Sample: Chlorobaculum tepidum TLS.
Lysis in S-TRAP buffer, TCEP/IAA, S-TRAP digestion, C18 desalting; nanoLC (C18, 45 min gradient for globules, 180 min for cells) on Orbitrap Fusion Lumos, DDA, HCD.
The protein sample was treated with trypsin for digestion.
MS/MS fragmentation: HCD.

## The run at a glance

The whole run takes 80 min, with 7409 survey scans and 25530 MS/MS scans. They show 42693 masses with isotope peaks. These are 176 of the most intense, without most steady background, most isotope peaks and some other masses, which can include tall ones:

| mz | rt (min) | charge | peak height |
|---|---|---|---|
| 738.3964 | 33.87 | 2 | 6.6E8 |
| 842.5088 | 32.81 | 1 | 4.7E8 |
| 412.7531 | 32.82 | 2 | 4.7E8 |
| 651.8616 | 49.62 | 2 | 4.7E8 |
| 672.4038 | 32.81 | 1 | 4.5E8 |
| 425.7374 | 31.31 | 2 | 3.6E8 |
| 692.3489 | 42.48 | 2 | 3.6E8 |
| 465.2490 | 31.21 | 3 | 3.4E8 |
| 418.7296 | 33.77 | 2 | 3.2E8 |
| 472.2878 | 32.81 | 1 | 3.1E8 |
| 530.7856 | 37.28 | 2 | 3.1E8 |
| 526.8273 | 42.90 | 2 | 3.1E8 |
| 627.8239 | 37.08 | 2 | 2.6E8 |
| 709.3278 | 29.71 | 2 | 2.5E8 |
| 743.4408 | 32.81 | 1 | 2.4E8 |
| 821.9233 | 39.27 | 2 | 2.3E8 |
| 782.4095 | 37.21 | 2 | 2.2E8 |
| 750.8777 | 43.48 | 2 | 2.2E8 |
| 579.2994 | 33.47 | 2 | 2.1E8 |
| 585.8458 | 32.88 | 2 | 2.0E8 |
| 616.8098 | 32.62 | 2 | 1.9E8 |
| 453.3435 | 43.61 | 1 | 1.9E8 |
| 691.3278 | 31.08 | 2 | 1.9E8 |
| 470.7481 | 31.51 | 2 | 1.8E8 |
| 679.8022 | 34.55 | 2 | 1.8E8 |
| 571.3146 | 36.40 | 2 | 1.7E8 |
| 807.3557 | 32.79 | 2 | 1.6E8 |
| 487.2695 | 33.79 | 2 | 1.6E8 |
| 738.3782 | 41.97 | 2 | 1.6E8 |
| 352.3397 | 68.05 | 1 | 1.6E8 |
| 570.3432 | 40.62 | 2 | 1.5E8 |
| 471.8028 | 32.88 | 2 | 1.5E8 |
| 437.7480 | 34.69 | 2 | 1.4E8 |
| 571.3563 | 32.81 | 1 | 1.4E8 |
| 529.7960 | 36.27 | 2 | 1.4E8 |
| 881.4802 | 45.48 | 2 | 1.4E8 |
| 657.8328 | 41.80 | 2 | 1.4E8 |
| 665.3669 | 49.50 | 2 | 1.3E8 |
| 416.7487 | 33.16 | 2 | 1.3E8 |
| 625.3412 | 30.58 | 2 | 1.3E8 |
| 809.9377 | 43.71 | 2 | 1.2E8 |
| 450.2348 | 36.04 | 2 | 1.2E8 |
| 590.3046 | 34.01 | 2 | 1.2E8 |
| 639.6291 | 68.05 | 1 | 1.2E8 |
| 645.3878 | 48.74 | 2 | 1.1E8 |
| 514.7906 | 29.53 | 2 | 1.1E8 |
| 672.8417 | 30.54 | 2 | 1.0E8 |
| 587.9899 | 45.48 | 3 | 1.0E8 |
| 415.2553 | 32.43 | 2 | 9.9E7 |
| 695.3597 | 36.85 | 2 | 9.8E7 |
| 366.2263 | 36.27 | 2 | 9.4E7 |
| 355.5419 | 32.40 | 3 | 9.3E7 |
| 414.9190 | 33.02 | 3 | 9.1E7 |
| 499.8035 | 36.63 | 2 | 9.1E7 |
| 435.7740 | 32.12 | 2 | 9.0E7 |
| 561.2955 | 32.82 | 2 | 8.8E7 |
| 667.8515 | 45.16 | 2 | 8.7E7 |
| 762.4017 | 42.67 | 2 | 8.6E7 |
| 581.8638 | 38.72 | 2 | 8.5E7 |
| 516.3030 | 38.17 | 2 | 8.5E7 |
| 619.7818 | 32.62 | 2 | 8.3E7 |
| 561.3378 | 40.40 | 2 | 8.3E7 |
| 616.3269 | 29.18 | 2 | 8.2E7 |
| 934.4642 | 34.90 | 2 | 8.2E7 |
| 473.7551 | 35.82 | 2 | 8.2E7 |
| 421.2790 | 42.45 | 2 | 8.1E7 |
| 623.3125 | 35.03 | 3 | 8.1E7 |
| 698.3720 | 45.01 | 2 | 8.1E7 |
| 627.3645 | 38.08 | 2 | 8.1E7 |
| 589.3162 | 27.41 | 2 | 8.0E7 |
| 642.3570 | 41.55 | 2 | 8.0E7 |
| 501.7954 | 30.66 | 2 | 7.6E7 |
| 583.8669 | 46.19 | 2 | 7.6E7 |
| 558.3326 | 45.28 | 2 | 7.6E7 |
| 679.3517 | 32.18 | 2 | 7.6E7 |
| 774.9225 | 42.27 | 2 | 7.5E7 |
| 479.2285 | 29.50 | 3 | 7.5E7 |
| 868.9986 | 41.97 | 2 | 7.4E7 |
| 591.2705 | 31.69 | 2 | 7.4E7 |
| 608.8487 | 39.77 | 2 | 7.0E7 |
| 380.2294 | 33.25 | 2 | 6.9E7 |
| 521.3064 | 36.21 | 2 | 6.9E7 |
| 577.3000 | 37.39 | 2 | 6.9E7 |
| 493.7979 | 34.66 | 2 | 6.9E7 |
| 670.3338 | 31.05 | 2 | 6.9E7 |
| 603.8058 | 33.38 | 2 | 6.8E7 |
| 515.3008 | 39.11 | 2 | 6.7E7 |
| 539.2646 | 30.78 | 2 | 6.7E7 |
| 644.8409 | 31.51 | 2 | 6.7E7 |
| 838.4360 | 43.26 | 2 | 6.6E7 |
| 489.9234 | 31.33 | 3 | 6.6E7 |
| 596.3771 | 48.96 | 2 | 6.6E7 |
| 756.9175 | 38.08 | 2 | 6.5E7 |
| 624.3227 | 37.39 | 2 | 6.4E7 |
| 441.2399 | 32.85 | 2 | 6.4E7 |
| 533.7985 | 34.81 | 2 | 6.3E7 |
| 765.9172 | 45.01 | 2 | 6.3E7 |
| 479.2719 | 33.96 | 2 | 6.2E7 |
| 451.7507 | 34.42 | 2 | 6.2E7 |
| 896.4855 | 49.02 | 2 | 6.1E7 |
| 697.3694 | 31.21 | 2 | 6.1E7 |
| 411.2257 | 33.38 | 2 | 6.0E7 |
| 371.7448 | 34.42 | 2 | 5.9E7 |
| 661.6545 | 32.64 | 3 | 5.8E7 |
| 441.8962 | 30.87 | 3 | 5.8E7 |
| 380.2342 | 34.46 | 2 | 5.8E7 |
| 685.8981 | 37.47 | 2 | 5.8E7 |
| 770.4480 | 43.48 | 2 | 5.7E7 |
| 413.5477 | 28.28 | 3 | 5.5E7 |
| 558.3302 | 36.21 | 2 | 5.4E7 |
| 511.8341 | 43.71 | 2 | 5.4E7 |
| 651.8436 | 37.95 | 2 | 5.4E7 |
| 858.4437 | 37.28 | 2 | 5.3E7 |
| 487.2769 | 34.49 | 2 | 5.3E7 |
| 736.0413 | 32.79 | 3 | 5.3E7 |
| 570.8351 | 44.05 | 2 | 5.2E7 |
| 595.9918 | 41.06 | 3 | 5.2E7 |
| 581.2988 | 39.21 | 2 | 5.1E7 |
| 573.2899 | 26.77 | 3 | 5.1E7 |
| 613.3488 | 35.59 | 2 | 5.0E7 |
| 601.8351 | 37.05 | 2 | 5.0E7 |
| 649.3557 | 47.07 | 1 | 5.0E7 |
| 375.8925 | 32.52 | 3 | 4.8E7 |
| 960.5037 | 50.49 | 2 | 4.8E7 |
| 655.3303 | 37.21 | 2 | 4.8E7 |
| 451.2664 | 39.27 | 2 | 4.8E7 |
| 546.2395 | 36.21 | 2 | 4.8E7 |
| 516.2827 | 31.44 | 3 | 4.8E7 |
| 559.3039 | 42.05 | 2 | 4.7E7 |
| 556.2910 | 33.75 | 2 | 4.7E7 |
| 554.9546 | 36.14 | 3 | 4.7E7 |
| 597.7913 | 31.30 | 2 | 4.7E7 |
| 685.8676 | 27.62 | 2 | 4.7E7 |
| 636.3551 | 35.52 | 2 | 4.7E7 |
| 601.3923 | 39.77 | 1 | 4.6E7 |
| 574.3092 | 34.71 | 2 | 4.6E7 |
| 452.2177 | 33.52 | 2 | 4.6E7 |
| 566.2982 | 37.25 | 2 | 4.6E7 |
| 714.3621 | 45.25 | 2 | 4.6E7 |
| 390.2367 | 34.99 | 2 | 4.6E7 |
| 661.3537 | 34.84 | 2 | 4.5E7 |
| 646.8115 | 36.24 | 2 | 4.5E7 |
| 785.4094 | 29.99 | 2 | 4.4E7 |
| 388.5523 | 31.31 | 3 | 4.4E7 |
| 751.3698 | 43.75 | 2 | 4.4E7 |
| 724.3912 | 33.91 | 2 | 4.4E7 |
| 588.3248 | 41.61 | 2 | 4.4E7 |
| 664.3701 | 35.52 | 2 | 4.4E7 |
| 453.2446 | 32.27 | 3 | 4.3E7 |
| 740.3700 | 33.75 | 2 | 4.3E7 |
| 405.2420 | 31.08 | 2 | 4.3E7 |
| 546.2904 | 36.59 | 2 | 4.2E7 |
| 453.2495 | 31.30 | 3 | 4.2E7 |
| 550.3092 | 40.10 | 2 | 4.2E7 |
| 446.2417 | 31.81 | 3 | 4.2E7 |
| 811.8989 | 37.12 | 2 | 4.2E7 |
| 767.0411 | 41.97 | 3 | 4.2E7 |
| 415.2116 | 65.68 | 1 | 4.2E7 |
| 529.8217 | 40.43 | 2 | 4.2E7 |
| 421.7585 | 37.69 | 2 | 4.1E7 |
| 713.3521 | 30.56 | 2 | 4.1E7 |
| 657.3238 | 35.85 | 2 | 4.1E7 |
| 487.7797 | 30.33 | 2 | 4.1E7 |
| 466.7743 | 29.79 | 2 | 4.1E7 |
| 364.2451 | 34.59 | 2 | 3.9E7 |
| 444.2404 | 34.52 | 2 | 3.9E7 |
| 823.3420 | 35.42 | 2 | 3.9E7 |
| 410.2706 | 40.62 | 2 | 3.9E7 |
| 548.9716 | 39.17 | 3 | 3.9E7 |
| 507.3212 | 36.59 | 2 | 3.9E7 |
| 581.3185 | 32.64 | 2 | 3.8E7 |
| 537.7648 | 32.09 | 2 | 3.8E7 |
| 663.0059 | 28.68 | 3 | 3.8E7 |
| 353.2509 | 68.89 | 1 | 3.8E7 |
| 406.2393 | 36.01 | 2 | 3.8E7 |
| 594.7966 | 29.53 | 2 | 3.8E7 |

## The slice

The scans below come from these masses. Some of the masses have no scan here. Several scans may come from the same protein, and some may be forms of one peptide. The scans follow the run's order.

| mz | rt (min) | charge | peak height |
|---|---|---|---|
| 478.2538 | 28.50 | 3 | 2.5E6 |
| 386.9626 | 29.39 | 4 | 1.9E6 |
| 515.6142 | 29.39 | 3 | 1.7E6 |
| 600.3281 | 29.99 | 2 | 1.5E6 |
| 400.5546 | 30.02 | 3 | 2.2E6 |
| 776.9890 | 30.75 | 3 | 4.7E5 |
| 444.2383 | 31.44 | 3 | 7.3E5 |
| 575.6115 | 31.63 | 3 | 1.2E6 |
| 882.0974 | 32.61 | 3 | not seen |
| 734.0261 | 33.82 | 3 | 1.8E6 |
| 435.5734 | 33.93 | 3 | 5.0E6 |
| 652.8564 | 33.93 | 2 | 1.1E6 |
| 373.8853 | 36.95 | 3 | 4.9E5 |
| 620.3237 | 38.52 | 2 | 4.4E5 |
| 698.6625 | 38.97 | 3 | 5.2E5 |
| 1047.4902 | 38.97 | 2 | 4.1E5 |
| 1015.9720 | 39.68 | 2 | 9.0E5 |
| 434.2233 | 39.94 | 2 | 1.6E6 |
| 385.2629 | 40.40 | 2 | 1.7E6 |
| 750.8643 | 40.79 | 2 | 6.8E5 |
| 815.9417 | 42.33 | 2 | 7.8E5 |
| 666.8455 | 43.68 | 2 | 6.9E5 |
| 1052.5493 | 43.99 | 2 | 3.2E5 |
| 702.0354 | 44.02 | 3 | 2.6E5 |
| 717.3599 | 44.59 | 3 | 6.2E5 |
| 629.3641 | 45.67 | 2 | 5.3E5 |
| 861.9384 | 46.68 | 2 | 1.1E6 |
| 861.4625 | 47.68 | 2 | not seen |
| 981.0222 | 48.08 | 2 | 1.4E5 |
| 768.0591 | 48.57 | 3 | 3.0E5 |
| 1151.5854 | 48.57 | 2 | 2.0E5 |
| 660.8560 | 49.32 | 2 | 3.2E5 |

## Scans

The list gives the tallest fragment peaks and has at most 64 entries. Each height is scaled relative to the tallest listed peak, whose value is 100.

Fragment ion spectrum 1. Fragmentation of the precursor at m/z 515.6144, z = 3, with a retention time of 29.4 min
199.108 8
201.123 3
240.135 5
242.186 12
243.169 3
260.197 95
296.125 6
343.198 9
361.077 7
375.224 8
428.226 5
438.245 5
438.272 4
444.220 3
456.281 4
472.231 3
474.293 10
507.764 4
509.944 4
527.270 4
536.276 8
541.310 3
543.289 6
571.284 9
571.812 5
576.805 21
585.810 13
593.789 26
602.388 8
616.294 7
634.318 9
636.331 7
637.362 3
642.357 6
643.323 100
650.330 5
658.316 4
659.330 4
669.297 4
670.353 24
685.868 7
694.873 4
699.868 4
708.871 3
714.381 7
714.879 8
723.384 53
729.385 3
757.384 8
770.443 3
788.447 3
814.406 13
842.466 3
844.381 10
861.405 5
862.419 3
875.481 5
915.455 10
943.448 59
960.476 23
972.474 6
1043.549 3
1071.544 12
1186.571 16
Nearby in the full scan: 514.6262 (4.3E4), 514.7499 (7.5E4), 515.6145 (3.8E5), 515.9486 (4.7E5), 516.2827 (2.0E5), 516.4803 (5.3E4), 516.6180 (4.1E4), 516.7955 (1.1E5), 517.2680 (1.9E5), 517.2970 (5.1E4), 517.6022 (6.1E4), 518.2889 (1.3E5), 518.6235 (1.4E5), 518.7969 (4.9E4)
Peptide: VGDRIESGEKVDIK
How sure: 0.99
Peak assignments: b12 2+ (643.323); y2 (260.197); b9 (943.448); y13 2+ (723.384); b6 (670.353); b11-H2O 2+ (576.805); b11 2+ (585.810); b8 (814.406); b10 (1071.544); y2-H2O (242.186); a9 (915.455); y4 (474.293); b12-H2O 2+ (634.318); internal-KVD (343.198); b10 2+ (536.276); y3 (375.224); y5 (602.388); y13-H2O 2+ isotope (714.879); b7 (757.384); y13-H2O 2+ (714.381); y12-H2O 2+ (685.868); a6 (642.357); b4 (428.226); y8 (875.481); y8 2+ (438.245); y4-H2O (456.281); b13 2+ (699.868); y12 2+ (694.873); b10-H2O 2+ (527.270); prec-NH3 3+ (509.944); a7 (729.385); b9 2+ (472.231); y7 (788.447); y11 2+ (637.362); a10 (1043.549); b5 (541.310); y2-NH3 (243.169); y7-H2O (770.443)

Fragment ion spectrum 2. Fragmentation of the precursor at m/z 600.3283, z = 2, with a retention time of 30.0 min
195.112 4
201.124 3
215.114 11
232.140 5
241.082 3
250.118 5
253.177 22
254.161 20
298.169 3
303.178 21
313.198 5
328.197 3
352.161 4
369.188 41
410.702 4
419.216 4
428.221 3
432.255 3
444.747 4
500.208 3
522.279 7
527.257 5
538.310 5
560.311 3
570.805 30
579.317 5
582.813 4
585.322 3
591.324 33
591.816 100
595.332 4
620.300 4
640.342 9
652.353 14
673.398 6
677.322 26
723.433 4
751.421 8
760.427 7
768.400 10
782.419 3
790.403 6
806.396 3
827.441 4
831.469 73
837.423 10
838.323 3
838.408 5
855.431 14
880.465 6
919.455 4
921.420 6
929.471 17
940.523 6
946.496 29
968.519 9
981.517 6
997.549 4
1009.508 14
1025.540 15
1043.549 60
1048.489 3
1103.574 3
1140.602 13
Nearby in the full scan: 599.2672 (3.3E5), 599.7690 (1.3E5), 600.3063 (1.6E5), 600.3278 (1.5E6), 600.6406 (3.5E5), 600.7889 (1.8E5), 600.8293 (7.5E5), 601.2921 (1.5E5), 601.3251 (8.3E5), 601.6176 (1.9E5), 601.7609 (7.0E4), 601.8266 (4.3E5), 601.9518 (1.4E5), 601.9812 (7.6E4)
Peptide: RPDASLQSIGR
How sure: 0.99
Peak assignments: prec-NH3 2+ (591.816); y8 (831.469); y10 (1043.549); b3 (369.188); prec-H2O 2+ (591.324); y9 (946.496); b2 (254.161); y9-NH3 (929.471); b10 (1025.540); b8 (855.431); y2-NH3 (215.114); b7 (768.400); b8-H2O (837.423); b9 (968.519); b6 (640.342); y7 (760.427); y10 2+ (522.279); a9 (940.523); y6 (673.398); y2 (232.140); b8-NH3 (838.408); b5 (527.257); b3-NH3 (352.161); a10 (997.549); b8-H2O 2+ (419.216); a8 (827.441); y5 (560.311); b8 2+ (428.221); y3-NH3 (328.197); internal-SL (201.124); y4 (432.255)

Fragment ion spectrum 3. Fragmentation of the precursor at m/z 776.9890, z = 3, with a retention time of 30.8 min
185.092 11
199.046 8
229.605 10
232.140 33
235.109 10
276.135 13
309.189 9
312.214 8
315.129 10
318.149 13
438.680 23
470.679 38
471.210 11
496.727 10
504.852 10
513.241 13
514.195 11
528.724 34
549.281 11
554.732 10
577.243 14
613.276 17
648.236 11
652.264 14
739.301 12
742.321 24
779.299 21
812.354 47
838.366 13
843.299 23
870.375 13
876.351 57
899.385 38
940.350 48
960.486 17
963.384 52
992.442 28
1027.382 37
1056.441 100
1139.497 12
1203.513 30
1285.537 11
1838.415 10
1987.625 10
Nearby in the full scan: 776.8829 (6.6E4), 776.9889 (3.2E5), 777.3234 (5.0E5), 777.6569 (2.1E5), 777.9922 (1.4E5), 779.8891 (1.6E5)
Peptide: M[+15.9949]AVSHAEAGADFVSPSDM[+31.9898]MDGR
How sure: 0.45
Other candidates: M[+15.9949]AVSHAEAGADFVSPSDMM[+31.9898]DGR, probability 0.40
Peak assignments for the first candidate: b11 (1056.441); y8 (940.350); y8 2+ (470.679); y9 (1027.382); b11 2+ (528.724); y2 (232.140); b12 (1203.513); b11-CH4SO (992.442); b7 (742.321); y7 (843.299); b6 (613.276); b9 (870.375); b3 (318.149); b6-CH4SO (549.281); y9 2+ (514.195); internal-SP (185.092); b10 2+ (471.210); internal-AGAD (315.129)

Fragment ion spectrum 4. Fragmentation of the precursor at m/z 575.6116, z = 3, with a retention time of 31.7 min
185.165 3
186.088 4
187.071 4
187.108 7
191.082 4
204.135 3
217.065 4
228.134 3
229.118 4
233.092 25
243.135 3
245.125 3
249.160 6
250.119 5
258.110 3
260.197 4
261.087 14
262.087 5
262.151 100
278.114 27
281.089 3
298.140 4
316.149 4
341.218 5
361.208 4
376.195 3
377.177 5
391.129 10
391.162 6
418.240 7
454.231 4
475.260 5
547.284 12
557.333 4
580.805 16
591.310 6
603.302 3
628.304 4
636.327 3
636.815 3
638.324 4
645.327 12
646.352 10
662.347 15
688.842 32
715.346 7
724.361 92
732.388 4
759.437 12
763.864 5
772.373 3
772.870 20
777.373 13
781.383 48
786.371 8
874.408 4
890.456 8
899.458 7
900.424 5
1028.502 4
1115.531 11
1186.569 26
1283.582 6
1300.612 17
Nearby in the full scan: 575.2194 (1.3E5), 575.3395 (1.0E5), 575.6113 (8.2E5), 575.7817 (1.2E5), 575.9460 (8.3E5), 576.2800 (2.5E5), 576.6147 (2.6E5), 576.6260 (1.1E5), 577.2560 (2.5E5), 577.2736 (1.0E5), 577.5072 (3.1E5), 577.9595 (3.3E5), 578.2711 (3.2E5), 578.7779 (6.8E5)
Peptide: YNASENRIDATLDSR
How sure: 0.99
Peak assignments: y2 (262.151); y13 2+ (724.361); y14 2+ (781.383); y12 2+ (688.842); b2 (278.114); y14-NH3 2+ (772.870); y10 2+ (580.805); y6 (662.347); b2-NH3 (261.087); y7 (777.373); y11 2+ (645.327); y8 (890.456); y5 (591.310); a2 (250.119); y3 (377.177); internal-LDS-H2O (298.140); internal-LDS (316.149); internal-DA (187.071); internal-ID (229.118); internal-NA (186.088); y11-NH3 2+ (636.815); y11-H2O 2+ (636.327); y2-NH3 (245.125); y14-H2O 2+ (772.373)

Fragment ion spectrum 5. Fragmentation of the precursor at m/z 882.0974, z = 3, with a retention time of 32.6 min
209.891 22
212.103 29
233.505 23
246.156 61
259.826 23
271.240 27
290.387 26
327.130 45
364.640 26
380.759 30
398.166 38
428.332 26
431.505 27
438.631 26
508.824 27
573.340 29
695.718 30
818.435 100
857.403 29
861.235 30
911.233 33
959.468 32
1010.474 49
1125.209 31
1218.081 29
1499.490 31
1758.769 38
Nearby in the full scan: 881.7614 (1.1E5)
Peptide: LPNDALPPNPPEQAAPSSDNRTDAR with an M+1 precursor
How sure: 0.60
Peak assignments: b8 (818.435); y2 (246.156); y19 2+ (1010.474); internal-PND (327.130); internal-PNDA (398.166)

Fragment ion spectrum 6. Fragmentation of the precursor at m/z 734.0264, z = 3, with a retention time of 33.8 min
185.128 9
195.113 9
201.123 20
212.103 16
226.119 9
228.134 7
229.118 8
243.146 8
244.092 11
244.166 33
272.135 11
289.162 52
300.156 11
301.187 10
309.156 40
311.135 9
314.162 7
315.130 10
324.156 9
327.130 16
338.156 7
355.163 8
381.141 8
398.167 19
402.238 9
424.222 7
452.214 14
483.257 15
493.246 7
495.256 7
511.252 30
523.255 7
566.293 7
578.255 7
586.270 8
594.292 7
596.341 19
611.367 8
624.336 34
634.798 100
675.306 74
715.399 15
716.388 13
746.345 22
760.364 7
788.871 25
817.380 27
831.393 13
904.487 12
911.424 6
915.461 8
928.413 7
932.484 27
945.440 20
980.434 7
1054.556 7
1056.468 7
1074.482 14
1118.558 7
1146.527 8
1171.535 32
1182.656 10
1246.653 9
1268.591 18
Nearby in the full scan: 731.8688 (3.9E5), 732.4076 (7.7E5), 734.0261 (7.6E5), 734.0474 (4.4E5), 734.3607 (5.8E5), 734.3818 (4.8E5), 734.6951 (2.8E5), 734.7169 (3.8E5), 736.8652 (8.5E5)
Peptide: LPNDALPPNPPEQAAPSSDNR
How sure: 0.99
Peak assignments: y12 2+ (634.798); y6 (675.306); y2 (289.162); internal-PPN (309.156); b6 (624.336); y11 (1171.535); b5 (511.252); b9 (932.484); y8 (817.380); y15 2+ (788.871); y7 (746.345); y9 (945.440); a6 (596.341); internal-PNDA (398.167); y12 (1268.591); internal-PND (327.130); internal-PN (212.103); a5 (483.257); y10 (1074.482); internal-PPEQ (452.214); a9 (904.487); y2-NH3 (272.135); internal-PPE (324.156); internal-PP (195.113); y11 2+ (586.270); internal-PEQ (355.163); b9-NH3 (915.461); internal-PPEQAA (594.292); y9-NH3 (928.413); y10-H2O (1056.468); y6 2+ (338.156); internal-PPEQA (523.255); b5-H2O (493.246); y5 (578.255)
Likely interfering peptide: LADQAQVEVKENM[+15.9949]INVTGPK (3+), giving b2 (185.128); y2 (244.166); b3 (300.156); y3 (301.187); y4 (402.238); y10 (1118.558); y11 (1246.653)

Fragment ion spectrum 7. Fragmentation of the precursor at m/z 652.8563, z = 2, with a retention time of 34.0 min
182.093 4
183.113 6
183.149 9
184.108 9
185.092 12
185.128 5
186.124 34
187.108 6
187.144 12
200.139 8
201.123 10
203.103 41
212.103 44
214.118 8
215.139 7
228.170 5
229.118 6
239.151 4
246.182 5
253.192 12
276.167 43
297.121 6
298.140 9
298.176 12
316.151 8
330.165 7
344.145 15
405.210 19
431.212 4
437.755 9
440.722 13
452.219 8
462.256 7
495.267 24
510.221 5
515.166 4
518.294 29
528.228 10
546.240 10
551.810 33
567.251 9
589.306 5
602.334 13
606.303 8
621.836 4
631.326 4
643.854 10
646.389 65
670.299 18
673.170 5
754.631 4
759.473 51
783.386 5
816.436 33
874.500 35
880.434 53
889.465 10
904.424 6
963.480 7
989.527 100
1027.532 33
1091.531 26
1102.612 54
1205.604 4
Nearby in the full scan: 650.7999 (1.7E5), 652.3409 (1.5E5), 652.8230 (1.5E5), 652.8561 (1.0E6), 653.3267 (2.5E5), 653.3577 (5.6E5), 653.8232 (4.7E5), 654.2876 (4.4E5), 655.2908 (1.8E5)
Peptide: TTIDDIKIETR
How sure: 0.99
Peak assignments: y8 (989.527); y5 (646.389); y9 (1102.612); y6 (759.473); y2 (276.167); b2 (203.103); y7 (874.500); y9 2+ (551.810); y4 (518.294); y8 2+ (495.267); y3 (405.210); internal-IDD (344.145); y10 2+ (602.334); b2-H2O (185.092); b3-H2O (298.176); internal-TI-CO (187.144); b5 (546.240); b5-H2O (528.228); internal-ID-CO (201.123); prec-H2O 2+ (643.854); y7 2+ (437.755); internal-TI (215.139); internal-TID (330.165); internal-ID (229.118); b4 (431.212)
Likely interfering peptide: NVPNPIYM[+15.9949]QGR (2+), giving b2 (214.118); y5 (670.299); y6 (783.386); y7 (880.434); y9 (1091.531)

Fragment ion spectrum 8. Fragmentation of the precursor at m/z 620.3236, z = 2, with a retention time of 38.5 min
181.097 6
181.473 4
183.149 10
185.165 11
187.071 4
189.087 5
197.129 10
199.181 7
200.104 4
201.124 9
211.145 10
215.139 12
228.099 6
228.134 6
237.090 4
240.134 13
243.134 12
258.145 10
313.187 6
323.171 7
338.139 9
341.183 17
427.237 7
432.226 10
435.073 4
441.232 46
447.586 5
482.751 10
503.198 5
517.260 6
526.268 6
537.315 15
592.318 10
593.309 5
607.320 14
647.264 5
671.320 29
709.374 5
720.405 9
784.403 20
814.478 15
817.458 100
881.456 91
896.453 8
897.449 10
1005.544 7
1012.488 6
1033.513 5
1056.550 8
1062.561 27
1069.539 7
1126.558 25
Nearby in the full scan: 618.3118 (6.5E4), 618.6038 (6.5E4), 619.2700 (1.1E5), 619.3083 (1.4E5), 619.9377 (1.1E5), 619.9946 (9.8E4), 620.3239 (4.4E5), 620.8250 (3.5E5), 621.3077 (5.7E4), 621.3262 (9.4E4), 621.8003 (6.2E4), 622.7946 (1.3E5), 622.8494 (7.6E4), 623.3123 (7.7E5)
Peptide: IGSTPLTM[+15.9949]FTR
How sure: 0.99
Peak assignments: y7-CH4SO (817.458); y7 (881.456); y7 2+ (441.232); y5 (671.320); y10-CH4SO (1062.561); y10 (1126.558); y6 (784.403); b4-H2O (341.183); y5-CH4SO (607.320); b3-H2O (240.134); internal-LT (215.139); internal-PL (211.145); internal-PL-CO (183.149); internal-LT-H2O (197.129); b3 (258.145); y8-H2O 2+ (482.751); y7-H2O 2+ (432.226); y6-CH4SO (720.405); y9-CH4SO (1005.544); y9 (1069.539); y9-H2O 2+ (526.268); internal-ST (189.087)

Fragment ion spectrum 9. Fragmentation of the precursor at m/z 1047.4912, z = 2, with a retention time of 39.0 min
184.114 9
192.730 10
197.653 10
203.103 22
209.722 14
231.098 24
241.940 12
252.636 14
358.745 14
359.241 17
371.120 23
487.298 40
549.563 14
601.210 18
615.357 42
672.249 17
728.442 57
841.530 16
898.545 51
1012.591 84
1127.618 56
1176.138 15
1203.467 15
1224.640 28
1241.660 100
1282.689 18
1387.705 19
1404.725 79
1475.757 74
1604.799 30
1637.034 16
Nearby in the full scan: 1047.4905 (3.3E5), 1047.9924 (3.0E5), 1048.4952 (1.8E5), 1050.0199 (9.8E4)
Peptide: TEDGSEAYNDNGILQQAIR
How sure: 0.99
Peak assignments: y11 (1241.660); y9 (1012.591); y12 (1404.725); y13 (1475.757); y6 (728.442); y10 (1127.618); y8 (898.545); y5 (615.357); y4 (487.298); y14 (1604.799); y11-NH3 (1224.640); b2 (231.098); a2 (203.103); y12-NH3 (1387.705); b6-H2O (601.210); y3 (359.241); b7-H2O (672.249); y7 (841.530)

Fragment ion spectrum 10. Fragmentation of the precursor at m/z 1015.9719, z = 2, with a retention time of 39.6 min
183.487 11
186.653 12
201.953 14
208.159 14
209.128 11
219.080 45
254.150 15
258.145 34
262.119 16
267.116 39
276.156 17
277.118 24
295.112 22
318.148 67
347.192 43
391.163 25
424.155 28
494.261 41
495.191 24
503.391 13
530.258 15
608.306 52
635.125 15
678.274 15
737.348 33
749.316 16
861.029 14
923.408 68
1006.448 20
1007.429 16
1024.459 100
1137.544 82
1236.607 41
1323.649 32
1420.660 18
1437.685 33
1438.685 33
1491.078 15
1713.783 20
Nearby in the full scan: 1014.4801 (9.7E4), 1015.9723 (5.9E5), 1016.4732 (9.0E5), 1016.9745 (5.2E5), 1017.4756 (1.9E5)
Peptide: VAM[+15.9949]FENSVITGEENFAEK
How sure: 0.99
Peak assignments: y9 (1024.459); y10 (1137.544); y8 (923.408); b3 (318.148); y5 (608.306); internal-AM[+15.9949] (219.080); y3 (347.192); y4 (494.261); y11 (1236.607); internal-M[+15.9949]F-CO (267.116); y2-H2O (258.145); y13 isotope (1438.685); y6 (737.348); y13 (1437.685); y12 (1323.649); internal-M[+15.9949]FE (424.155); internal-FEN (391.163); internal-FE (277.118); internal-AM[+15.9949]FE (495.191); internal-M[+15.9949]F (295.112); y9-H2O (1006.448); y15 (1713.783); y13-NH3 (1420.660); y2 (276.156); internal-NF (262.119); y9-NH3 (1007.429); b5-CH4SO (530.258); b3-CH4SO (254.150)

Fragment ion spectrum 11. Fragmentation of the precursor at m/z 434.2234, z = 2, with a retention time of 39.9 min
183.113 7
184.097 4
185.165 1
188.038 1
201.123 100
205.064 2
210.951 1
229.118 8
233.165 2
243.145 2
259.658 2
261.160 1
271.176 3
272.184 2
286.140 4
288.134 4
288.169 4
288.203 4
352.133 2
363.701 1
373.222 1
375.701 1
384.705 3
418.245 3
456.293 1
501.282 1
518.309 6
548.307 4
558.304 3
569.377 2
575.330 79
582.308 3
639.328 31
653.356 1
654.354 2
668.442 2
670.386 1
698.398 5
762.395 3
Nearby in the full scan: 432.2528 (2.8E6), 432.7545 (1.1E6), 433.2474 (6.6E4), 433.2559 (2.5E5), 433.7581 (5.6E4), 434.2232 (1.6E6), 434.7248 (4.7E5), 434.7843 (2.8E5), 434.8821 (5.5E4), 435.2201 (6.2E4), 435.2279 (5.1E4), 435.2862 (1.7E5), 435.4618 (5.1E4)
Peptide: DLGM[+15.9949]FIR
How sure: 0.90
Peak assignments: a2 (201.123); y5-CH4SO (575.330); y5 (639.328); b2 (229.118); y4-CH4SO (518.309); b3 (286.140); y2 (288.203); y4 (582.308); y2-NH3 (271.176); y3-NH3 (418.245); internal-GM[+15.9949]F (352.133); internal-FI-CO (233.165); internal-GM[+15.9949] (205.064); internal-FI (261.160)

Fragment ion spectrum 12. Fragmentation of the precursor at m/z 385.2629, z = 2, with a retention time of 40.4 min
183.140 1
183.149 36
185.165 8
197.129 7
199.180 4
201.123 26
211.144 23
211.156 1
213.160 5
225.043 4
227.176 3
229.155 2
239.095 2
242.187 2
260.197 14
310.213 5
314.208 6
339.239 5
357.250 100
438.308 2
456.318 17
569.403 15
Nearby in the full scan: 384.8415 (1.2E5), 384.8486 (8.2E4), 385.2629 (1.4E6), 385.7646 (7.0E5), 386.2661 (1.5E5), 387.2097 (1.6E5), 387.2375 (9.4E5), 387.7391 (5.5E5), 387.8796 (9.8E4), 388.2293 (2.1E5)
Peptide: SLLVPIK
How sure: 0.99
Peak assignments: y3 (357.250); internal-PI-CO (183.149); b2 (201.123); internal-PI (211.144); y4 (456.318); y5 (569.403); y2 (260.197); internal-LV-CO (185.165); internal-VP (197.129); b3 (314.208); y3-H2O (339.239); internal-LV (213.160); internal-LVP (310.213); internal-LL-CO (199.180); internal-LL (227.176); y2-H2O (242.187); y4-H2O (438.308)

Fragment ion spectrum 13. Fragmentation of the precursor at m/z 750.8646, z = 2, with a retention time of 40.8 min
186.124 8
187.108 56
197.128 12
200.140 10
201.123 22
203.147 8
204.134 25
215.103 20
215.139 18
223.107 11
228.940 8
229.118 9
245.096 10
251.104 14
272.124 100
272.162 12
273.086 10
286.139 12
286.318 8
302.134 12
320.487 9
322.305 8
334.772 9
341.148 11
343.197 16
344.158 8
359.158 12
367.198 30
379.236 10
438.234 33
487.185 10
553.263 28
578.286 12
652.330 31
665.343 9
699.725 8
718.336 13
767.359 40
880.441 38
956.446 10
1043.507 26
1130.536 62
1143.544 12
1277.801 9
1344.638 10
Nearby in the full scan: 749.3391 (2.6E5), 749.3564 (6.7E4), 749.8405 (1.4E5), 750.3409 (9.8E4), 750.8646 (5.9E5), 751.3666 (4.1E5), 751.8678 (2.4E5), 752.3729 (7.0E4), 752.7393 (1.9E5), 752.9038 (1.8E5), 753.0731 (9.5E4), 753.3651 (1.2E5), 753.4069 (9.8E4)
Peptide: GVDVSYLDVDAYGK
How sure: 0.99
Peak assignments: b3 (272.124); y10 (1130.536); y2-NH3 (187.108); y7 (767.359); y8 (880.441); y4 (438.234); y6 (652.330); y3 (367.198); y5 (553.263); y9 (1043.507); y2 (204.134); internal-LD-CO (201.123); internal-VD (215.103); internal-SY (251.104); internal-VDA (286.139); internal-DVS (302.134); internal-SY-CO (223.107); y12 (1344.638); internal-LD (229.118); y2-H2O (186.124)

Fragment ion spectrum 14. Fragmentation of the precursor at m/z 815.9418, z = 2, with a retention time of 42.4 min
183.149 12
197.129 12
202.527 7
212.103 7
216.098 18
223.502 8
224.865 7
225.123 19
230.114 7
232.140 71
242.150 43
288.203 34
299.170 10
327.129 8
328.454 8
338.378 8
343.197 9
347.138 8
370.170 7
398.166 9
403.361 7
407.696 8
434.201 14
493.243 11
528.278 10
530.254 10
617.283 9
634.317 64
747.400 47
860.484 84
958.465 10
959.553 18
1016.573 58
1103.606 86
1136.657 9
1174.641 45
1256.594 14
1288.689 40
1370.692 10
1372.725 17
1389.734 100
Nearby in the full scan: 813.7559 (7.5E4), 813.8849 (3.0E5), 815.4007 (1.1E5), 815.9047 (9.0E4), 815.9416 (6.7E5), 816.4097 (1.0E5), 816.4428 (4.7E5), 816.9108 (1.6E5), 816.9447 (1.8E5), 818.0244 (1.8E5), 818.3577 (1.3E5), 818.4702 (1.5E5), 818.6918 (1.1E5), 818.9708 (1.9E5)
Peptide: LQTNASGVLISLSDGR
How sure: 0.99
Peak assignments: y14 (1389.734); y11 (1103.606); y8 (860.484); y2 (232.140); y6 (634.317); y10 (1016.573); y7 (747.400); y12 (1174.641); b2 (242.150); y13 (1288.689); b2-NH3 (225.123); internal-TN (216.098); y9 (959.553); y4 (434.201); b5 (528.278); y5-NH3 (530.254); y6-NH3 (617.283); b3 (343.197); internal-QT (230.114); internal-QT-H2O (212.103)

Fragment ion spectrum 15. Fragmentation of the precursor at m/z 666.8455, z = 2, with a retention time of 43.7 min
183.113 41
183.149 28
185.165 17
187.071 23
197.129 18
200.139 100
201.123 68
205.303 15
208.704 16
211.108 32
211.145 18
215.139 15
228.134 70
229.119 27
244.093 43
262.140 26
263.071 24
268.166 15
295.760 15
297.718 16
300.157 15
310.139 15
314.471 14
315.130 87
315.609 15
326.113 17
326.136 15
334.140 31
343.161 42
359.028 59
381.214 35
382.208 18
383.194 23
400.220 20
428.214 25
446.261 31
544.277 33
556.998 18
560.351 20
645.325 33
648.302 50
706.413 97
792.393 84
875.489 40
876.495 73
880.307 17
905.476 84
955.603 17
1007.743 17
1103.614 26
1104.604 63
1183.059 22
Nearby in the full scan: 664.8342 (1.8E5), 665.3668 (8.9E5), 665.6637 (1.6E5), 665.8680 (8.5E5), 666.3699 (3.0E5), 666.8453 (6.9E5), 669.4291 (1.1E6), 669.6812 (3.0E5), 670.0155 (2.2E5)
Peptide: AGADIIFTYYAK
How sure: 0.98
Peak assignments: y2-H2O (200.139); b4 (315.130); y6 (792.393); y7 (905.476); y2-NH3 (201.123); internal-GAD (244.093); y3 (381.214); y5 (645.325); y4 (544.277); b5 (428.214); a5 (400.220); internal-ADI (300.157)

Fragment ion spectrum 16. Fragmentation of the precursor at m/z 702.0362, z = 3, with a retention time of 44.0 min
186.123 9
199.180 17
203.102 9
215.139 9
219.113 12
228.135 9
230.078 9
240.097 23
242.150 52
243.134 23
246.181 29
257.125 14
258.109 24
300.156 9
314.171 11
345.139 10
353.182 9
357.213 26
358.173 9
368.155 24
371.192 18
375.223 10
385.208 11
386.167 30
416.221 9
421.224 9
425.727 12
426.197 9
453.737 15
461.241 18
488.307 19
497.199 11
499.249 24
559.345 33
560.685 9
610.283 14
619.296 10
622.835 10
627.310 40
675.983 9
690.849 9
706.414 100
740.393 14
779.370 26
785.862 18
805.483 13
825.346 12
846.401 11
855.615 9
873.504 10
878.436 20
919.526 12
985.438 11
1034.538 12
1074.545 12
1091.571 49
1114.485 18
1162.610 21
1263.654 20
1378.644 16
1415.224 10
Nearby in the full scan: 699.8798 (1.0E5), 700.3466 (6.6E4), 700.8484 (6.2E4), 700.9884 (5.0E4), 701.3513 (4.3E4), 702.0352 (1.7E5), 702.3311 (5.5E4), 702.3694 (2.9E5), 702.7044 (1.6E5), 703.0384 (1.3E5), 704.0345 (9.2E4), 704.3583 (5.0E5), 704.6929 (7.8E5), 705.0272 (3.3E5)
Peptide: LQEQQLTTAGDNVFALEVK
How sure: 0.99
Peak assignments: y6 (706.414); b2 (242.150); y10 (1091.571); b5 (627.310); y5 (559.345); internal-QEQ (386.167); y2 (246.181); y3-H2O (357.213); internal-QEQ-H2O (368.155); b4 (499.249); internal-QE (258.109); internal-LE (243.134); internal-QE-H2O (240.097); y11 (1162.610); y12 (1263.654); y4 (488.307); internal-FALE (461.241); b3 (371.192); internal-QQ (257.125); b5-NH3 (610.283); b6 (740.393); y7 (805.483); y10-NH3 (1074.545); y8 (919.526); internal-FA (219.113); internal-ALE (314.171); internal-TAGD (345.139); y3 (375.223); internal-LT (215.139); internal-TT (203.102); internal-DN (230.078); b3-H2O (353.182)

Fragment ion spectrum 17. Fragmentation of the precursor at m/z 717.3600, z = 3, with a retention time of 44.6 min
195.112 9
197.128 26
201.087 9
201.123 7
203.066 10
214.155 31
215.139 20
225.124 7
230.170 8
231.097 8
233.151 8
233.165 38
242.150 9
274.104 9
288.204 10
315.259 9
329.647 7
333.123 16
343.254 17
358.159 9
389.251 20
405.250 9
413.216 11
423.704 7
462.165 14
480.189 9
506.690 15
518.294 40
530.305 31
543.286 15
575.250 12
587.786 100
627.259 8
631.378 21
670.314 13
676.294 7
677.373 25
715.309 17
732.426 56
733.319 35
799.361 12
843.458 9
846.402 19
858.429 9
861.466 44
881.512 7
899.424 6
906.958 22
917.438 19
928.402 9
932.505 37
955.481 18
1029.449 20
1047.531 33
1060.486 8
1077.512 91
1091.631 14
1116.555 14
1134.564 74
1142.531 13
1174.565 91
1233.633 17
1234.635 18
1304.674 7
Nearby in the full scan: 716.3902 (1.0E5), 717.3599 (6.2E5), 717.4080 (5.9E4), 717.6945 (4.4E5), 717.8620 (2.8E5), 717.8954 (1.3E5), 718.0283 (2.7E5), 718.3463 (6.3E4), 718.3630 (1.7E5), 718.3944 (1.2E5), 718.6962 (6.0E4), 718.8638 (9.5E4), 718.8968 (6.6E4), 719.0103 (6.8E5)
Peptide: M[+15.9949]GQEITGIAVSDAETLETIR
How sure: 0.99
Peak assignments: y10 (1134.564); y6 (732.426); y7 (861.466); y4 (518.294); y8 (932.505); b7 (733.319); y9 (1047.531); y5 (631.378); y3 (389.251); b9 (917.438); b8 (846.402); y11 isotope (1234.635); y11 (1233.633); b7-H2O (715.309); b3 (333.123); b4 (462.165); y10-H2O (1116.555); b5 (575.250); y2 (288.204); internal-SDA (274.104); y7-H2O (843.458); b6 (676.294); y12 (1304.674); b9-H2O (899.424)
Likely interfering peptide: QLPPPLYTVITEEGAEHEK (3+), giving b2 (242.150); y3 (413.216); y6 (670.314); y7 (799.361); y8 (928.402); y9 (1029.449); y10 (1142.531)

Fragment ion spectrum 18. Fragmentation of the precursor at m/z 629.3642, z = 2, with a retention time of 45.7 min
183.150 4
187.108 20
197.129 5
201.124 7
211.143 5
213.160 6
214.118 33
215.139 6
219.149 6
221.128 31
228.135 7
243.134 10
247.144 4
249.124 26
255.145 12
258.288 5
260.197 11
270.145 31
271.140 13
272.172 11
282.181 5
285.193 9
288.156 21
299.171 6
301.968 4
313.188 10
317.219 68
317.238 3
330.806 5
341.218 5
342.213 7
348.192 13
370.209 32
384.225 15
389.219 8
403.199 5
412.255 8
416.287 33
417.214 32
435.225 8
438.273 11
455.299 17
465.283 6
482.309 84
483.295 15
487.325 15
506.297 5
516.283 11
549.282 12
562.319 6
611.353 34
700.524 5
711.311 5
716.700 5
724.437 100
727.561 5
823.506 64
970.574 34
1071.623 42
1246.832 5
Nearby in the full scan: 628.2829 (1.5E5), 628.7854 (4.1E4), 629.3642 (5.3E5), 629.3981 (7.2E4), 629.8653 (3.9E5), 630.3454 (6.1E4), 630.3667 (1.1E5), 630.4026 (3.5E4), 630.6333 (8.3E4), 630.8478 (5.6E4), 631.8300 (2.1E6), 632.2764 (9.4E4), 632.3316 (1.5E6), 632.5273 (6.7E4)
Peptide: SVTFVLEPLPR
How sure: 0.99
Peak assignments: y6 (724.437); y4 (482.309); y7 (823.506); y9 (1071.623); y5 (611.353); y8 (970.574); b4-H2O (417.214); b3-H2O (270.145); internal-TF-CO (221.128); internal-TF (249.124); b3 (288.156); b2 (187.108); internal-VTF (348.192); y2-NH3 (255.145); b5-H2O (516.283); y2 (272.172); internal-LE (243.134); b4 (435.225); y7 2+ (412.255); internal-VT (201.124); internal-LE-CO (215.139); internal-FV-CO (219.149); internal-VL (213.160); y4-NH3 (465.283); internal-PL (211.143); internal-PL-CO (183.150); internal-FV (247.144)

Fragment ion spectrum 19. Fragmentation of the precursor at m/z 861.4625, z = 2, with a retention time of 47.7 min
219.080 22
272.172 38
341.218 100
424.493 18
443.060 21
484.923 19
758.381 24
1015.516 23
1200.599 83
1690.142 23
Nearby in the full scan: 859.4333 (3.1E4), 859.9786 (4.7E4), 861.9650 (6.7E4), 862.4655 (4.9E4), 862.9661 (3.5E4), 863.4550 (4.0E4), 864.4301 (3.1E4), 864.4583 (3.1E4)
Peptide: [-17.0265]-QLALIGQSGLQATGEPR
How sure: 0.90
Peak assignments: y12 (1200.599); y2 (272.172); y7 (758.381); y10 (1015.516)

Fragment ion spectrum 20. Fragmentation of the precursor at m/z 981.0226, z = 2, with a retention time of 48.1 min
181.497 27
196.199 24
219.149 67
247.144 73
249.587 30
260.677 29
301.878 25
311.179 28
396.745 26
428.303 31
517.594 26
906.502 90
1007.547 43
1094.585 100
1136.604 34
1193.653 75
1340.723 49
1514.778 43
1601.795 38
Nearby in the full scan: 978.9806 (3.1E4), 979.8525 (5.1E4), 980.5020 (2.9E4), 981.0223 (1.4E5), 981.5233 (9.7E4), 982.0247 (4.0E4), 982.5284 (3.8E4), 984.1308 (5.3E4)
Peptide: VFLSSSFVSTPAVSLYTR
How sure: 0.90
Peak assignments: y10 (1094.585); y8 (906.502); y11 (1193.653); b2 (247.144); a2 (219.149); y12 (1340.723); y9 (1007.547); y14 (1514.778); y15 (1601.795)

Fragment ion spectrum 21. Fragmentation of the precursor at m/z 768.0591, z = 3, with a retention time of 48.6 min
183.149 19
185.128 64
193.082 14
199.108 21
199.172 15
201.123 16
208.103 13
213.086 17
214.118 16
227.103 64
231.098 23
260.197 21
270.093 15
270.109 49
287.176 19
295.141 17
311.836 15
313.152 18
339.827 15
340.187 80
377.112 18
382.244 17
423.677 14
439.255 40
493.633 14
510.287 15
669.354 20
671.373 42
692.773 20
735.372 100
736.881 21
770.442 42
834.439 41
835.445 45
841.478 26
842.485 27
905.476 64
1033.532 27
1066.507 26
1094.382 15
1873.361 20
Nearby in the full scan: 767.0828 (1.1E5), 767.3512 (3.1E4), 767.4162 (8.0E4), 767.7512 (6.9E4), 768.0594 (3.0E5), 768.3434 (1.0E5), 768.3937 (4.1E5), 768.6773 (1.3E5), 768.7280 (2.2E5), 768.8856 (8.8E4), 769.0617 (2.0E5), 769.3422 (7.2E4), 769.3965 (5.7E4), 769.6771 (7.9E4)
Peptide: ALFPELVTEGPDGAAVNM[+15.9949]DVLK
How sure: 0.90
Peak assignments: y6 (735.372); internal-PEL (340.187); b2 (185.128); y8 (905.476); internal-GPD (270.109); b7 (770.442); b6 (671.373); y7 (834.439); internal-PELV (439.255); y10 (1033.532); y8-CH4SO isotope (842.485); y8-CH4SO (841.478); y2 (260.197); internal-NM[+15.9949]D (377.112)

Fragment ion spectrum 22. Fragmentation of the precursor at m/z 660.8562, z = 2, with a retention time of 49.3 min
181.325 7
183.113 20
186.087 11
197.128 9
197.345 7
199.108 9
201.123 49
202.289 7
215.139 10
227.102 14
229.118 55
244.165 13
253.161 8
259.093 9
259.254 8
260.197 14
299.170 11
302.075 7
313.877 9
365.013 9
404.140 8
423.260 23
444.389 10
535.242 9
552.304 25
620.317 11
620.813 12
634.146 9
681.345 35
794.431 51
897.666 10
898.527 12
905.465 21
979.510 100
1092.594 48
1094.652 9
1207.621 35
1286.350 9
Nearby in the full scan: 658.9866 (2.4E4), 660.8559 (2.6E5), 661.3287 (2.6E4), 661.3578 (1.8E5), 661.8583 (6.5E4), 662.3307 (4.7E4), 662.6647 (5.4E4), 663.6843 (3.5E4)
Peptide: IDLGQLEEYLK
How sure: 0.99
Peak assignments: y8 (979.510); b2 (229.118); y6 (794.431); a2 (201.123); y9 (1092.594); y5 (681.345); y10 (1207.621); y4 (552.304); y3 (423.260); y7-NH3 (905.465); y2 (260.197); internal-LGQ (299.170); internal-GQ (186.087); internal-EE (259.093); internal-LEEY (535.242)

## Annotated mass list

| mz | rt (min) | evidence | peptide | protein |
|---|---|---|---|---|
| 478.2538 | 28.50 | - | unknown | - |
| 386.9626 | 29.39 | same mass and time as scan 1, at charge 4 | VGDRIESGEKVDIK | rplB |
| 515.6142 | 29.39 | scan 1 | VGDRIESGEKVDIK | rplB |
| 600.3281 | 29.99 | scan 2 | RPDASLQSIGR | amiB |
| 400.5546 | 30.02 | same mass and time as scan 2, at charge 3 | RPDASLQSIGR | amiB |
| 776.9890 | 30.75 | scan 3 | M[+15.9949]AVSHAEAGADFVSPSDM[+31.9898]MDGR (site uncertain) | hemB |
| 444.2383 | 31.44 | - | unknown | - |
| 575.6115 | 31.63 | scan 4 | YNASENRIDATLDSR | amiB |
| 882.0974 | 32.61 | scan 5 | LPNDALPPNPPEQAAPSSDNRTDAR with an M+1 precursor (uncertain) | amiB, if the peptide is right |
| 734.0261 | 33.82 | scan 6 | LPNDALPPNPPEQAAPSSDNR | amiB |
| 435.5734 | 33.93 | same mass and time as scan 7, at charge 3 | TTIDDIKIETR | amiB |
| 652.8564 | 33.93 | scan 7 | TTIDDIKIETR | amiB |
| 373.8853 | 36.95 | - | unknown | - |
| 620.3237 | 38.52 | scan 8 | IGSTPLTM[+15.9949]FTR | PNPLA domain-containing protein (Q8KC70) |
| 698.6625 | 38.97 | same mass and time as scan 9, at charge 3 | TEDGSEAYNDNGILQQAIR | hemB |
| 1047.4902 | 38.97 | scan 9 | TEDGSEAYNDNGILQQAIR | hemB |
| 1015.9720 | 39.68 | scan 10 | VAM[+15.9949]FENSVITGEENFAEK | amiB |
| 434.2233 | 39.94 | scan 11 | DLGM[+15.9949]FIR | amiB |
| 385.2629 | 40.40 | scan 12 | SLLVPIK | rplB |
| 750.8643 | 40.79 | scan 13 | GVDVSYLDVDAYGK | iscS |
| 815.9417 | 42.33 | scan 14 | LQTNASGVLISLSDGR | Cysteine synthase/cystathionine beta-synthase family protein (Q8KB68) |
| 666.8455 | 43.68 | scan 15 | AGADIIFTYYAK | hemB |
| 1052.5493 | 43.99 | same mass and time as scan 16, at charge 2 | LQEQQLTTAGDNVFALEVK | thrC |
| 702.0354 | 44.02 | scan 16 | LQEQQLTTAGDNVFALEVK | thrC |
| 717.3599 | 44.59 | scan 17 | M[+15.9949]GQEITGIAVSDAETLETIR | thrC |
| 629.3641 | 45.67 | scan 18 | SVTFVLEPLPR | PNPLA domain-containing protein (Q8KC70) |
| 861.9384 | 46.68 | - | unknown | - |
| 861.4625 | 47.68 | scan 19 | [-17.0265]-QLALIGQSGLQATGEPR | PNPLA domain-containing protein (Q8KC70) |
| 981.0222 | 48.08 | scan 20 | VFLSSSFVSTPAVSLYTR | Phosphoglucomutase/phosphomannomutase family protein (Q8KFP3) |
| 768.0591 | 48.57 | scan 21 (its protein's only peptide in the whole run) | ALFPELVTEGPDGAAVNM[+15.9949]DVLK | mod (rests on one peptide) |
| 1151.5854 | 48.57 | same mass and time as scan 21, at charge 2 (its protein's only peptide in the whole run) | ALFPELVTEGPDGAAVNM[+15.9949]DVLK | mod (rests on one peptide) |
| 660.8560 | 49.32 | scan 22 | IDLGQLEEYLK | iscS |

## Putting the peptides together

- Scans 1 and 12: 2 peptides of Large ribosomal subunit protein uL2 (rplB, Q8KAH5). These scans cover residues 32-38 and 112-125 of its 279 residues.
- Scans 2, 4, 6, 7, 10 and 11: 6 peptides of N-acetylmuramoyl-L-alanine amidase (amiB, Q8KGB4). These scans cover residues 119-165, 175-185, 345-351 and 419-436 of its 549 residues. Scan 5 may belong here too.
- Scans 3, 9 and 15: 3 peptides of Delta-aminolevulinic acid dehydratase (hemB, Q8KCJ0). These scans cover residues 91-109, 155-176 and 310-321 of its 328 residues.
- Scans 8, 18 and 19: 3 peptides of PNPLA domain-containing protein (CT1556, Q8KC70). These scans cover residues 363-373, 581-591 and 603-619 of its 870 residues.
- Scans 13 and 22: 2 peptides of cysteine desulfurase (iscS, Q8KB03). These scans cover residues 119-143 of its 400 residues.
- Scans 16 and 17: 2 peptides of Threonine synthase (thrC, Q8KAW6). These scans cover residues 167-185 and 326-345 of its 441 residues.